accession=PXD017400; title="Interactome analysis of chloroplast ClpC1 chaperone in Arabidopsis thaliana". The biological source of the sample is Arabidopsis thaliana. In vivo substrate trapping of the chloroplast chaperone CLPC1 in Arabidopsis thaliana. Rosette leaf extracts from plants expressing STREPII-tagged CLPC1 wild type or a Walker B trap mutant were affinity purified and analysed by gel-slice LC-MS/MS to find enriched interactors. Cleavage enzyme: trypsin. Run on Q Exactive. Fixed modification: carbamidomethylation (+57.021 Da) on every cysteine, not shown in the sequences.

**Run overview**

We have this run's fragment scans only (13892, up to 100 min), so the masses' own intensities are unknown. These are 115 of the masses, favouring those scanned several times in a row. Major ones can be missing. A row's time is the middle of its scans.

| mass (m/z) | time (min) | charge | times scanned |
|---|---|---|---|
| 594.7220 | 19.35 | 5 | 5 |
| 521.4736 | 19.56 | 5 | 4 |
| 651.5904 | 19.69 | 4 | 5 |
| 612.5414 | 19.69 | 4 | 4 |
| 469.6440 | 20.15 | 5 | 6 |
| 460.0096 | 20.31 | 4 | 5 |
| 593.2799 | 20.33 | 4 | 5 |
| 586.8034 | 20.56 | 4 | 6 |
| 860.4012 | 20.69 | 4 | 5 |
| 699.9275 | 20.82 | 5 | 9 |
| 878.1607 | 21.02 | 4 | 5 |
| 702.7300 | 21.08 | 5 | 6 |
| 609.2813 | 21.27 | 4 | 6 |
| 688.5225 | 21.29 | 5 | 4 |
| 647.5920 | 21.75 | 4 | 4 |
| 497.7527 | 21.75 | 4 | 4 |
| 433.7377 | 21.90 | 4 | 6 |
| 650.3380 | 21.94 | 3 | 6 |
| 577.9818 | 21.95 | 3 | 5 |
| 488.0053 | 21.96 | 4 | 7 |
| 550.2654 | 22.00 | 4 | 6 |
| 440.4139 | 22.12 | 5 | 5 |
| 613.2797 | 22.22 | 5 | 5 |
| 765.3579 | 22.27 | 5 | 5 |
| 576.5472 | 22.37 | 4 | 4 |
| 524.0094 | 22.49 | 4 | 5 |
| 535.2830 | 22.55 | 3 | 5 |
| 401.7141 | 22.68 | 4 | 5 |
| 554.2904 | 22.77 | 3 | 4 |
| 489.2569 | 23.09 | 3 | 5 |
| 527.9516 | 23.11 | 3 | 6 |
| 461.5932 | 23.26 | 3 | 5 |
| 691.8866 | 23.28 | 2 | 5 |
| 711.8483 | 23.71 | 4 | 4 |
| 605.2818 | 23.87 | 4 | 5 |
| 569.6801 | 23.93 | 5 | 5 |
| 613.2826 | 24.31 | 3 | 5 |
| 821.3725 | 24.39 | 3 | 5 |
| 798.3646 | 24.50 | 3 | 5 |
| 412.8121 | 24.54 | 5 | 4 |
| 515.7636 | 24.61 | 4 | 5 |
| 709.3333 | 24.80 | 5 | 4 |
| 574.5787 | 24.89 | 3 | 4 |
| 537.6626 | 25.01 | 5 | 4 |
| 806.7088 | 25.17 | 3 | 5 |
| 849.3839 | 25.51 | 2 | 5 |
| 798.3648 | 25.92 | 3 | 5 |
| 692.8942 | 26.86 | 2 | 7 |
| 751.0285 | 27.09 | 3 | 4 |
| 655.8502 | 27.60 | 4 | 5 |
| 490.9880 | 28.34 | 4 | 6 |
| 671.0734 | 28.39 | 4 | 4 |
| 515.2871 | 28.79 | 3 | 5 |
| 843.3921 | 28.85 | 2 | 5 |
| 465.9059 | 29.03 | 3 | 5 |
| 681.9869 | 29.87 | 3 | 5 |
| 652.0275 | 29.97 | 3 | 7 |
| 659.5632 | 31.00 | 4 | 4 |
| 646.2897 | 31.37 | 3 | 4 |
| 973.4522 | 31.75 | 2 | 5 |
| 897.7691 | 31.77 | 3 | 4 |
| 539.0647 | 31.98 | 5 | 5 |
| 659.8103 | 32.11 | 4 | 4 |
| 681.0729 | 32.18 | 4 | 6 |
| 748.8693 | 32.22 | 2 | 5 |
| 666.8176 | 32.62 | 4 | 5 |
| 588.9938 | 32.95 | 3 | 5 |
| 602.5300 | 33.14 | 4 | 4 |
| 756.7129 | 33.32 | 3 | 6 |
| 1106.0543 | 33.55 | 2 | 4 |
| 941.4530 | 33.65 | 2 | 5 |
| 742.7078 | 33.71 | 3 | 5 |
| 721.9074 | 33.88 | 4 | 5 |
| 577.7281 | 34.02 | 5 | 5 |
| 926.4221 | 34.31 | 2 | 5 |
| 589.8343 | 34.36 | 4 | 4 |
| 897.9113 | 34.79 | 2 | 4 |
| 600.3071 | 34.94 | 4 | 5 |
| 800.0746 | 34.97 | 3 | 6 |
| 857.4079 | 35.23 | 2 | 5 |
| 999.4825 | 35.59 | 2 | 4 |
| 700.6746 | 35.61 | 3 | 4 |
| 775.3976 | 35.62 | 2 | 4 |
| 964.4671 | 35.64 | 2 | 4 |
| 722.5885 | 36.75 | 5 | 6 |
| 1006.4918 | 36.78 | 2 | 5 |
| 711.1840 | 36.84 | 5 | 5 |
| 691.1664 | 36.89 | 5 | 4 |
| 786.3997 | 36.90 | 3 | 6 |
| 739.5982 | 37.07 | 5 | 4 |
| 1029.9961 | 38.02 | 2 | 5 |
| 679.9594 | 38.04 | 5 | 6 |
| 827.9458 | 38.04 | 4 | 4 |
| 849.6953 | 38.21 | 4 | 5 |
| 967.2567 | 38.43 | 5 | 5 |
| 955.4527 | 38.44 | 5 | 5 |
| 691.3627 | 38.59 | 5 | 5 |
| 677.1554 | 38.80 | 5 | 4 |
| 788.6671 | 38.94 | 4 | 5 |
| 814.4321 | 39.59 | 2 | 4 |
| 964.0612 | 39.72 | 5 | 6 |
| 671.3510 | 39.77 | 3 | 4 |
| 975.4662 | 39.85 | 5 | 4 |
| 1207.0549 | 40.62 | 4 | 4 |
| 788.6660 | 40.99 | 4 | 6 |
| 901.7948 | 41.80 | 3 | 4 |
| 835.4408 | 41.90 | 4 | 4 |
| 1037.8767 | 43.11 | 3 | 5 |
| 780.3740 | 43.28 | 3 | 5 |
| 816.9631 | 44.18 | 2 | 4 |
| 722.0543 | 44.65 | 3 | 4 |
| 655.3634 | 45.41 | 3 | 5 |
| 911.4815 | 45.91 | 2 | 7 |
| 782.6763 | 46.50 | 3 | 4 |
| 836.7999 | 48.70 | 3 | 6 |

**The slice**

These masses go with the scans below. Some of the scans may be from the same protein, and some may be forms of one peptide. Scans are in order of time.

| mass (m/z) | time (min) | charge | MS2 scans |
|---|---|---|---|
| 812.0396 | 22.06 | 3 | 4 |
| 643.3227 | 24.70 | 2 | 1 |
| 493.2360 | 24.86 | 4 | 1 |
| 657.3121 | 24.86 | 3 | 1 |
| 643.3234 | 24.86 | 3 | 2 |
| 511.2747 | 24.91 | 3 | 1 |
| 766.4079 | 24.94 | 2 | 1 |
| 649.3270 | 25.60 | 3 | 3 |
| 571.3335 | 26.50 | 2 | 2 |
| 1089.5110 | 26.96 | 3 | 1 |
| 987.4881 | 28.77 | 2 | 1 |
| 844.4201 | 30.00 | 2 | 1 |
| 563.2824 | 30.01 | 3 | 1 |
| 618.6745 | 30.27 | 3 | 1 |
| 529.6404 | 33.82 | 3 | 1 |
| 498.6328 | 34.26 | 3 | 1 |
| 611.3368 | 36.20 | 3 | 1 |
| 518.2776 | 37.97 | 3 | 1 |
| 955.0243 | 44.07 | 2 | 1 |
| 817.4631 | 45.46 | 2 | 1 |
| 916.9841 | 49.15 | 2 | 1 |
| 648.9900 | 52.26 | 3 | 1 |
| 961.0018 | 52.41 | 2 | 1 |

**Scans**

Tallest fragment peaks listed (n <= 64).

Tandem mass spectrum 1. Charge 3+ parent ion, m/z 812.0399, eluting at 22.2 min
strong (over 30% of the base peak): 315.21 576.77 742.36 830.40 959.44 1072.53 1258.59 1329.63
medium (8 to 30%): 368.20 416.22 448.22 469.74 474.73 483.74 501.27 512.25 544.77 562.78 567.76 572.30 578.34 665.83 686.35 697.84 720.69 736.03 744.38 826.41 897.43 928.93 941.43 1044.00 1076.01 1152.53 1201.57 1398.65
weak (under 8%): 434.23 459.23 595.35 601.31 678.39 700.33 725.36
Assignment: unknown

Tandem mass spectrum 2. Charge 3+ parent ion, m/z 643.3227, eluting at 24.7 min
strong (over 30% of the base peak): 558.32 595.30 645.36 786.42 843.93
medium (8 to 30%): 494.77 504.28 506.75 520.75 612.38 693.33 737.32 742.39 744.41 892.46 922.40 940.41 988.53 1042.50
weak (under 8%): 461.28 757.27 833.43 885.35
Assignment: SGPDSD(-18.01)GRVSPFVSPGVASK
Assignment confidence: doubtful, 25%
Alternative assignments: SGPDSDGRVS(-18.01)PFVSPGVASK, doubtful, 5%; SGPDS(-18.01)DGRVSPFVSPGVASK, doubtful, 5%
The fragments leave the site open.
Annotated peaks (first sequence): 461.28 = y5, 558.32 = y6, 645.36 = y7, 744.41 = y8, 988.53 = y10, 494.77 = y10 2+, 786.42 = y16 2+, 843.93 = y17 2+, 892.46 = y18 2+, 595.30 = y18 3+, 940.41 = b10, 922.40 = b10-H2O

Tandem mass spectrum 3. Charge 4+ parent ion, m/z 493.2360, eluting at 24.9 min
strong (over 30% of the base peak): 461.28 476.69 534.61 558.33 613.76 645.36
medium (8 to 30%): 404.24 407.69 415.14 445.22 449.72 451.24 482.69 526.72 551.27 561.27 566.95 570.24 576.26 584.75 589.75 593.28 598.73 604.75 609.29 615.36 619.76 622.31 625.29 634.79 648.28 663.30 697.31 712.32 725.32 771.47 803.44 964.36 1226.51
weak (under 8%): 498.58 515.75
Assignment: SGPDSDGRVSPFVSPGVASK with an aluminium ion in place of three protons (+23.958 Da) (unlocalised)
Assignment confidence: tentative, 40%
Annotated peaks: 558.33 = y6, 645.36 = y7, 609.29 = y18 3+, 1226.51 = b12, 613.76 = b12 2+, 663.30 = b13 2+, 964.36 = b10-H2O, 482.69 = b10-H2O 2+, 604.75 = b12-H2O 2+

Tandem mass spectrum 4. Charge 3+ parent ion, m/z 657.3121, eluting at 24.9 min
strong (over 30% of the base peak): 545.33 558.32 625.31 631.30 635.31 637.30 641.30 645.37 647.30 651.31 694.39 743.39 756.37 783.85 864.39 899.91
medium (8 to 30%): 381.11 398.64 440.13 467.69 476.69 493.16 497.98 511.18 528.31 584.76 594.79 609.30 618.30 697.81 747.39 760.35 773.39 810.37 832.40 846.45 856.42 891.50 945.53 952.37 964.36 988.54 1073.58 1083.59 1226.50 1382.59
Assignment: SGPDSDGRVSPFVSPGVASK with an aluminium ion in place of three protons (+23.958 Da) (unlocalised)
Assignment confidence: tentative, 40%
Annotated peaks: 558.32 = y6, 645.37 = y7, 891.50 = y9, 988.54 = y10, 694.39 = y14 2+, 609.30 = y18 3+, 398.64 = b8 2+, 1226.50 = b12, 783.85 = b16 2+, 743.39 = y15-NH3 2+, 964.36 = b10-H2O, 697.81 = b14-H2O 2+, 651.31 = precursor-H2O 3+

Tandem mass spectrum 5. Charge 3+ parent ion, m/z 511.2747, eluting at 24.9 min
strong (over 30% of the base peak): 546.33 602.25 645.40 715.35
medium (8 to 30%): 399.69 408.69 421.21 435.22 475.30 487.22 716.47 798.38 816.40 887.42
Assignment: NRTDDLTAVAQISK
Assignment confidence: fairly confident, 90%
Annotated peaks: 546.33 = y5, 645.40 = y6, 487.22 = b4, 602.25 = b5, 816.40 = b7, 408.69 = b7 2+, 887.42 = b8, 798.38 = b7-H2O, 399.69 = b7-H2O 2+

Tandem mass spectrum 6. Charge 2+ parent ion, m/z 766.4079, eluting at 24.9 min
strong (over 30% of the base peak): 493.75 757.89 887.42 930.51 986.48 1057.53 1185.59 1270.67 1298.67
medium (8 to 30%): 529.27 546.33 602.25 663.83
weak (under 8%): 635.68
Same neutral mass as scan 5, in a different charge state and at about the same time. Recurring here: scan 5's b5, b8 and y5.
Assignment: NRTDDLTAVAQISK
Assignment confidence: fairly confident, 90%
Annotated peaks: 546.33 = y5, 602.25 = b5, 887.42 = b8, 986.48 = b9, 493.75 = b9 2+, 1057.53 = b10, 529.27 = b10 2+, 1185.59 = b11, 1298.67 = b12, 1270.67 = a12, 757.89 = precursor-NH3 2+

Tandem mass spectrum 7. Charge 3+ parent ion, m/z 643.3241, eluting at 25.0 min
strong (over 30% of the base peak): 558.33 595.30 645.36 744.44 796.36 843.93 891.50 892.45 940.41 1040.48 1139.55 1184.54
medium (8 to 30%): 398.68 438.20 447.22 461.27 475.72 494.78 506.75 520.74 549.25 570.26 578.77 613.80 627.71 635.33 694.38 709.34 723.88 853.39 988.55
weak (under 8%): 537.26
Assignment: SGPD(-18.01)SDGRVSPFVSPGVASK
Assignment confidence: tentative, 40%
Alternative assignments: SGPDSD(-18.01)GRVSPFVSPGVASK, tentative, 40%; SGPDS(-18.01)DGRVSPFVSPGVASK, doubtful, 10%
The fragments leave the site open.
Annotated peaks (first sequence): 461.27 = y5, 558.33 = y6, 645.36 = y7, 744.44 = y8, 891.50 = y9, 988.55 = y10, 494.78 = y10 2+, 694.38 = y14 2+, 843.93 = y17 2+, 892.45 = y18 2+, 853.39 = b9, 940.41 = b10, 1184.54 = b12

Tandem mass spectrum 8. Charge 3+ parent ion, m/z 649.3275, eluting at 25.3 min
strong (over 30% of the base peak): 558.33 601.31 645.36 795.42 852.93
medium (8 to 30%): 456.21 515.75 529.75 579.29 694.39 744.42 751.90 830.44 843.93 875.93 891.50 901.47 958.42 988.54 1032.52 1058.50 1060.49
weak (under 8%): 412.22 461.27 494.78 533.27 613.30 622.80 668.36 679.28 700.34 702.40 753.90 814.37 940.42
Assignment: SGPDSDGRVSPFVSPGVASK
Assignment confidence: confident, 99%
Annotated peaks: 461.27 = y5, 558.33 = y6, 645.36 = y7, 744.42 = y8, 891.50 = y9, 988.54 = y10, 494.78 = y10 2+, 694.39 = y14 2+, 751.90 = y15 2+, 795.42 = y16 2+, 852.93 = y17 2+, 901.47 = y18 2+, 601.31 = y18 3+, 958.42 = b10, 843.93 = y17-H2O 2+, 940.42 = b10-H2O, 412.22 = int(PGVAS)

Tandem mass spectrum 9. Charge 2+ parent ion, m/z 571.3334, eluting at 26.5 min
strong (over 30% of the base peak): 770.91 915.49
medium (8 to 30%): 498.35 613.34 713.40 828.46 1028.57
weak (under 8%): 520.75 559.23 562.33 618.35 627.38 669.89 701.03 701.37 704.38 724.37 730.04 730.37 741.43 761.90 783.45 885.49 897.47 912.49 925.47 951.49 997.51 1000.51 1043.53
Assignment: ILSSNEPILR
Assignment confidence: confident, 99%
Annotated peaks: 498.35 = y4, 627.38 = y5, 741.43 = y6, 828.46 = y7, 915.49 = y8, 1028.57 = y9, 897.47 = y8-H2O, 562.33 = precursor-H2O 2+

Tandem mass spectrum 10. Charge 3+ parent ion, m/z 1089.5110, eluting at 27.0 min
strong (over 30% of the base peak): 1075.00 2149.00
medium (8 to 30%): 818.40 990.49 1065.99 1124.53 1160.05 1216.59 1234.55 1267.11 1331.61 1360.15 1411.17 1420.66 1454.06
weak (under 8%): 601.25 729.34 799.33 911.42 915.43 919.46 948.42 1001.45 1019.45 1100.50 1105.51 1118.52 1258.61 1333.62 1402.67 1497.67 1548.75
Assignment: GSGASSTGETLAVPTEASDKSVEDATPSAEATSR
Assignment confidence: fairly confident, 90%
Annotated peaks: 818.40 = y8, 919.46 = y9, 990.49 = y10, 1105.51 = y11, 1234.55 = y12, 1333.62 = y13, 1420.66 = y14, 1548.75 = y15, 911.42 = y18 2+, 2149.00 = y21, 1075.00 = y21 2+, 1124.53 = y22 2+, 1160.05 = y23 2+, 1216.59 = y24 2+, 1267.11 = y25 2+, 1360.15 = y27 2+, 948.42 = b11, 1019.45 = b12, 1118.52 = b13, 1402.67 = y14-H2O, 1065.99 = y21-H2O 2+, 1258.61 = y25-NH3 2+, 1001.45 = b12-H2O, 915.43 = b20-NH3 2+, 601.25 = int(PTEASD)

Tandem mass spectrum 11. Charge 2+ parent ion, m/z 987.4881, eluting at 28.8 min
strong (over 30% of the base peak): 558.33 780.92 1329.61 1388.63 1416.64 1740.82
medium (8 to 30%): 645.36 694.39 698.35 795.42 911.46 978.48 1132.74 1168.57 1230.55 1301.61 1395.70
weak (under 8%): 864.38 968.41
Assignment: (+27.99)-SGPDSDGRVSPFVSPGVASK
Assignment confidence: doubtful, 25%
Alternative assignments: S(+27.99)GPDSDGRVSPFVSPGVASK, doubtful, 10%
The fragments leave the site open.
Annotated peaks (first sequence): 558.33 = y6, 645.36 = y7, 694.39 = y14 2+, 795.42 = y16 2+, 1230.55 = b12, 1329.61 = b13, 1416.64 = b14, 1740.82 = b18, 968.41 = b10-H2O, 1301.61 = a13, 978.48 = precursor-H2O 2+

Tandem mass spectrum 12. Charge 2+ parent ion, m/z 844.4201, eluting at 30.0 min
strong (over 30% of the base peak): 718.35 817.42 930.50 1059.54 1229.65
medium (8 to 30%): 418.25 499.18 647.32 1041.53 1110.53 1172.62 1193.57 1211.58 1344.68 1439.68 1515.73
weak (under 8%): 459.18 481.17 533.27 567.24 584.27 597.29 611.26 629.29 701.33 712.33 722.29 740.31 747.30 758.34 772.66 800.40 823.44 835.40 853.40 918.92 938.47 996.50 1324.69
Assignment: TAGNDGLELVANDSGVR
Assignment confidence: confident, 99%
Annotated peaks: 418.25 = y4, 533.27 = y5, 647.32 = y6, 718.35 = y7, 817.42 = y8, 930.50 = y9, 1059.54 = y10, 1172.62 = y11, 1229.65 = y12, 1344.68 = y13, 1515.73 = y15, 459.18 = b5, 629.29 = b7, 758.34 = b8, 1041.53 = b11, 701.33 = y7-NH3, 800.40 = y8-NH3, 499.18 = b6-NH3, 740.31 = b8-H2O, 853.40 = b9-H2O, 835.40 = precursor-H2O 2+

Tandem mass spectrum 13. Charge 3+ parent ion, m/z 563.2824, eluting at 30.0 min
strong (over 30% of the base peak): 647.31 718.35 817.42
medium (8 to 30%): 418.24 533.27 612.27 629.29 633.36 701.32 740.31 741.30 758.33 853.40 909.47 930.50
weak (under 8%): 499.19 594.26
Same neutral mass as scan 12, at another charge and at about the same time. The peaks in common include that scan's b7, b8, y4, y5, y6, y7, y8 and y9.
Assignment: TAGNDGLELVANDSGVR
Assignment confidence: fairly confident, 90%
Annotated peaks: 418.24 = y4, 533.27 = y5, 647.31 = y6, 718.35 = y7, 817.42 = y8, 930.50 = y9, 629.29 = b7, 758.33 = b8, 701.32 = y7-NH3, 741.30 = b8-NH3

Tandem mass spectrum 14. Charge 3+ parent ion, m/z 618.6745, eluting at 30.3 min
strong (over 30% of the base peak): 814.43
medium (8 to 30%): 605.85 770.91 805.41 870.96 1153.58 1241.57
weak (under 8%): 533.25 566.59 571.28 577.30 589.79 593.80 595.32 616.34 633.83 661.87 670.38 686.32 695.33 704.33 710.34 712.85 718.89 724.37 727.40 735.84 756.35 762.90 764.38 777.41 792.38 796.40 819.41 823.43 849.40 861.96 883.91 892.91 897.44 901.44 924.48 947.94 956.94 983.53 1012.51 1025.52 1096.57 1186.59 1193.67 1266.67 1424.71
Assignment: ILSSNEPILRDNDVLR
Assignment confidence: fairly confident, 90%
Annotated peaks: 616.34 = y5, 605.85 = y10 2+, 670.38 = y11 2+, 727.40 = y12 2+, 770.91 = y13 2+, 814.43 = y14 2+, 870.96 = y15 2+, 983.53 = y8-NH3, 1193.67 = y10-NH3, 661.87 = y11-NH3 2+, 718.89 = y12-NH3 2+, 805.41 = y14-H2O 2+, 861.96 = y15-H2O 2+
Likely interfering peptide: GELQCIGATTLDEYRK, charge 3, m/z 618.64; its peaks: 595.32 = y4, 823.43 = y6, 924.48 = y7, 1025.52 = y8, 1096.57 = y9, 1153.58 = y10, 1266.67 = y11

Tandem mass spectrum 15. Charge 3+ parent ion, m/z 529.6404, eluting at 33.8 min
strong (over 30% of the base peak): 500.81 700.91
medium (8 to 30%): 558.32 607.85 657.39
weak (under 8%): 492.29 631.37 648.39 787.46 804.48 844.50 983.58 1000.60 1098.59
Assignment: SVSVVDPVGVGIFRR
Assignment confidence: confident, 99%
Annotated peaks: 648.39 = y5, 804.48 = y7, 1000.60 = y9, 500.81 = y9 2+, 558.32 = y10 2+, 607.85 = y11 2+, 657.39 = y12 2+, 700.91 = y13 2+, 631.37 = y5-NH3, 787.46 = y7-NH3, 983.58 = y9-NH3, 492.29 = y9-NH3 2+, 1098.59 = y10-NH3

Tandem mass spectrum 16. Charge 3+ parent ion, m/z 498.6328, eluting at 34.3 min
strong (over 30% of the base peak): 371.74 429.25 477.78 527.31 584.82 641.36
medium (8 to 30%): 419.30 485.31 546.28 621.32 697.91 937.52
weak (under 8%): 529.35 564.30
Assignment: VLIDVPN(+0.98)GRLGLAR
Assignment confidence: confident, 98%
Annotated peaks: 529.35 = y5, 371.74 = y7 2+, 429.25 = y8 2+, 477.78 = y9 2+, 527.31 = y10 2+, 584.82 = y11 2+, 641.36 = y12 2+, 697.91 = y13 2+, 937.52 = y9-NH3

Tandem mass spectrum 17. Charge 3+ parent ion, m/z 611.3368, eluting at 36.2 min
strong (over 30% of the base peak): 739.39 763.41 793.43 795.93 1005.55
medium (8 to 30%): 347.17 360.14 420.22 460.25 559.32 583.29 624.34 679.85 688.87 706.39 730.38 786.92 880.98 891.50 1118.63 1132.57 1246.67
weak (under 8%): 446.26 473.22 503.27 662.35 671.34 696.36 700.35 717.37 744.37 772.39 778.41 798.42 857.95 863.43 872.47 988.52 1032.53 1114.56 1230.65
Assignment: AGIITEELNKGFVLGDR
Assignment confidence: confident, 99%
Annotated peaks: 347.17 = y3, 460.25 = y4, 559.32 = y5, 706.39 = y6, 763.41 = y7, 891.50 = y8, 446.26 = y8 2+, 1005.55 = y9, 503.27 = y9 2+, 1118.63 = y10, 624.34 = y11 2+, 688.87 = y12 2+, 739.39 = y13 2+, 795.93 = y14 2+, 880.98 = y16 2+, 988.52 = y9-NH3, 1230.65 = y11-NH3, 679.85 = y12-H2O 2+, 730.38 = y13-H2O 2+, 786.92 = y14-H2O 2+, 872.47 = y16-NH3 2+, 696.36 = b7-H2O, 360.14 = int(TEE), 473.22 = int(ITEE)

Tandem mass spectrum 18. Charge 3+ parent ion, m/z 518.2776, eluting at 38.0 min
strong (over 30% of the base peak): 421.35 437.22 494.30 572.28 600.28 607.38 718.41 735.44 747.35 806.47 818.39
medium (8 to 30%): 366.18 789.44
Assignment: VHEAYFAQLFLSK
Assignment confidence: confident, 99%
Annotated peaks: 494.30 = y4, 607.38 = y5, 735.44 = y6, 806.47 = y7, 366.18 = b3, 437.22 = b4, 600.28 = b5, 747.35 = b6, 818.39 = b7, 718.41 = y6-NH3, 789.44 = y7-NH3, 572.28 = a5

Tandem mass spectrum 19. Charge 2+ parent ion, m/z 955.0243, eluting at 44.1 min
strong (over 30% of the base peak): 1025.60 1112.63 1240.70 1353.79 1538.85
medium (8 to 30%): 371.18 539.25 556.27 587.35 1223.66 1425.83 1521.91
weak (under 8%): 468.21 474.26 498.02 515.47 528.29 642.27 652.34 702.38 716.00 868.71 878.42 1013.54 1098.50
Assignment: DAALNAIQSPLLDIGIER
Assignment confidence: fairly confident, 90%
Annotated peaks: 474.26 = y4, 587.35 = y5, 702.38 = y6, 1025.60 = y9, 1112.63 = y10, 1240.70 = y11, 1353.79 = y12, 1538.85 = y14, 556.27 = b6, 1223.66 = y11-NH3, 468.21 = b5-NH3, 539.25 = b6-NH3, 652.34 = b7-NH3

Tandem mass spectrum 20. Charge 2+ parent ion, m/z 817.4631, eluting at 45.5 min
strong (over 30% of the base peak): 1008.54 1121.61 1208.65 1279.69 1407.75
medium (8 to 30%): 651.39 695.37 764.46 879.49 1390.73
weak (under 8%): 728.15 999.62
Assignment: IIQASLEDISYLLR
Assignment confidence: confident, 99%
Annotated peaks: 651.39 = y5, 764.46 = y6, 879.49 = y7, 1008.54 = y8, 1121.61 = y9, 1208.65 = y10, 1279.69 = y11, 1407.75 = y12, 1390.73 = y12-NH3, 695.37 = y12-H2O 2+

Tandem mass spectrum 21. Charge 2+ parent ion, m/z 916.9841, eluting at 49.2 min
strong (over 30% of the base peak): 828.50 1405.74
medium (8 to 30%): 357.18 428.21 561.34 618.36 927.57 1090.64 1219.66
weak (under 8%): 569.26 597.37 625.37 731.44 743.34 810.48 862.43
Assignment: DIQAWEYVPLGPFLGK
Assignment confidence: confident, 99%
Annotated peaks: 561.34 = y5, 618.36 = y6, 731.44 = y7, 828.50 = y8, 927.57 = y9, 1090.64 = y10, 1219.66 = y11, 1405.74 = y12, 357.18 = b3, 428.21 = b4, 743.34 = b6, 625.37 = int(PLGPFL)

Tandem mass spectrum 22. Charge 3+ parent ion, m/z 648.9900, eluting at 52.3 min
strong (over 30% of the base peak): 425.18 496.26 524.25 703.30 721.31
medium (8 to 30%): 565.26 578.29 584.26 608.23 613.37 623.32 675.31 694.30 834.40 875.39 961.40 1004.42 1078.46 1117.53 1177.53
Assignment: FYNVVVEELPSNVADLL plus an aluminium ion in place of three protons (+23.958 Da), site not determined
Assignment confidence: tentative, 40%
Annotated peaks: 425.18 = b3, 524.25 = b4, 623.32 = b5, 875.39 = b7, 1004.42 = b8, 1117.53 = b9, 584.26 = int(PSNVAD)

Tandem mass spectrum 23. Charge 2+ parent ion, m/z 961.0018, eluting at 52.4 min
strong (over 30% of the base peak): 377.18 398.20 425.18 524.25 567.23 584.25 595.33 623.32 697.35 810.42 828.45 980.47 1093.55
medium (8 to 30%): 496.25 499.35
Assignment: FYNVVVEELPSNVADLL
Assignment confidence: fairly confident, 90%
Annotated peaks: 828.45 = y8, 425.18 = b3, 524.25 = b4, 623.32 = b5, 980.47 = b8, 1093.55 = b9, 398.20 = int(PSNV)

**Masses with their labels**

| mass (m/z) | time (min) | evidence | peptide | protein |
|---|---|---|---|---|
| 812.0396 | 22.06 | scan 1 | unassigned | - |
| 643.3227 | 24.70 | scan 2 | SGPDSD(-18.01)GRVSPFVSPGVASK (only a guess) | Flocculation protein (DUF1296) (Q0WUY5), if the peptide is right |
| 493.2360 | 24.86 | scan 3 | SGPDSDGRVSPFVSPGVASK + an aluminium ion in place of three protons (+23.958 Da) (site open) (only a guess) | Flocculation protein (DUF1296) (Q0WUY5), if the peptide is right |
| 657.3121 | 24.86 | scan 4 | SGPDSDGRVSPFVSPGVASK and an aluminium ion in place of three protons (+23.958 Da), position not fixed by the fragments (only a guess) | Flocculation protein (DUF1296) (Q0WUY5), if the peptide is right |
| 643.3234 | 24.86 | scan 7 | SGPD(-18.01)SDGRVSPFVSPGVASK (site uncertain) | Flocculation protein (DUF1296) (Q0WUY5) |
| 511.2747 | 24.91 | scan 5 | NRTDDLTAVAQISK | Alanine-tRNA ligase, putative (DUF760) (Q9LP80) |
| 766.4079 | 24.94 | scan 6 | NRTDDLTAVAQISK | Alanine-tRNA ligase, putative (DUF760) (Q9LP80) |
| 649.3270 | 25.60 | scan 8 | SGPDSDGRVSPFVSPGVASK | Flocculation protein (DUF1296) (Q0WUY5) |
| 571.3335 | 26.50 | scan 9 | ILSSNEPILR | FAH |
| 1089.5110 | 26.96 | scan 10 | GSGASSTGETLAVPTEASDKSVEDATPSAEATSR | Flocculation protein (DUF1296) (Q0WUY5) |
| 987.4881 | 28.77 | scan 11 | (+27.99)-SGPDSDGRVSPFVSPGVASK (only a guess) | Flocculation protein (DUF1296) (Q0WUY5), if the peptide is right |
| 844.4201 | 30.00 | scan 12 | TAGNDGLELVANDSGVR | At5g02890 (Q9LYZ6) |
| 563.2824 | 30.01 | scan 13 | TAGNDGLELVANDSGVR | At5g02890 (Q9LYZ6) |
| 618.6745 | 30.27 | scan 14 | ILSSNEPILRDNDVLR | FAH |
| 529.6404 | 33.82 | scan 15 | SVSVVDPVGVGIFRR | At5g02890 (Q9LYZ6) |
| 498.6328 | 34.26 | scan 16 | VLIDVPN(+0.98)GRLGLAR | MOJ9.20 |
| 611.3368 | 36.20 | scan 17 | AGIITEELNKGFVLGDR | GrpE protein homolog (A0A5S9WM58) |
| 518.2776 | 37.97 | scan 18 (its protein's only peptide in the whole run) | VHEAYFAQLFLSK | BBD1 (rests on one peptide) |
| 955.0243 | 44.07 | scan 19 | DAALNAIQSPLLDIGIER | FTSZ2-1 (or a close relative) |
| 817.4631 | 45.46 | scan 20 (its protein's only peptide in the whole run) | IIQASLEDISYLLR | CYP37 (rests on one peptide) |
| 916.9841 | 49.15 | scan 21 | DIQAWEYVPLGPFLGK | FAH |
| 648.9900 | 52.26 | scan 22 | FYNVVVEELPSNVADLL and an aluminium ion in place of three protons (+23.958 Da), position not fixed by the fragments (only a guess) | TIF4A-2 (or a close relative), if the peptide is right |
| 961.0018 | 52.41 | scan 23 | FYNVVVEELPSNVADLL | TIF4A-2 (or a close relative) |

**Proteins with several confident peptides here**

- Scans 7, 8 and 10: 2 peptides of Flocculation protein (DUF1296) (At3g07660, Q0WUY5). These scans cover residues 321-354 and 545-564 of its 841 residues. Scans 2, 3, 4 and 11 may belong here too.
- Scans 9, 14 and 21: 3 peptides of Fumarylacetoacetase (FAH, Q8RW90). These scans cover residues 93-108 and 243-258 of its 421 residues.
- Scans 12, 13 and 15: 2 peptides of At5g02890 (At5g02890, Q9LYZ6). These scans cover residues 29-43 and 92-108 of its 353 residues.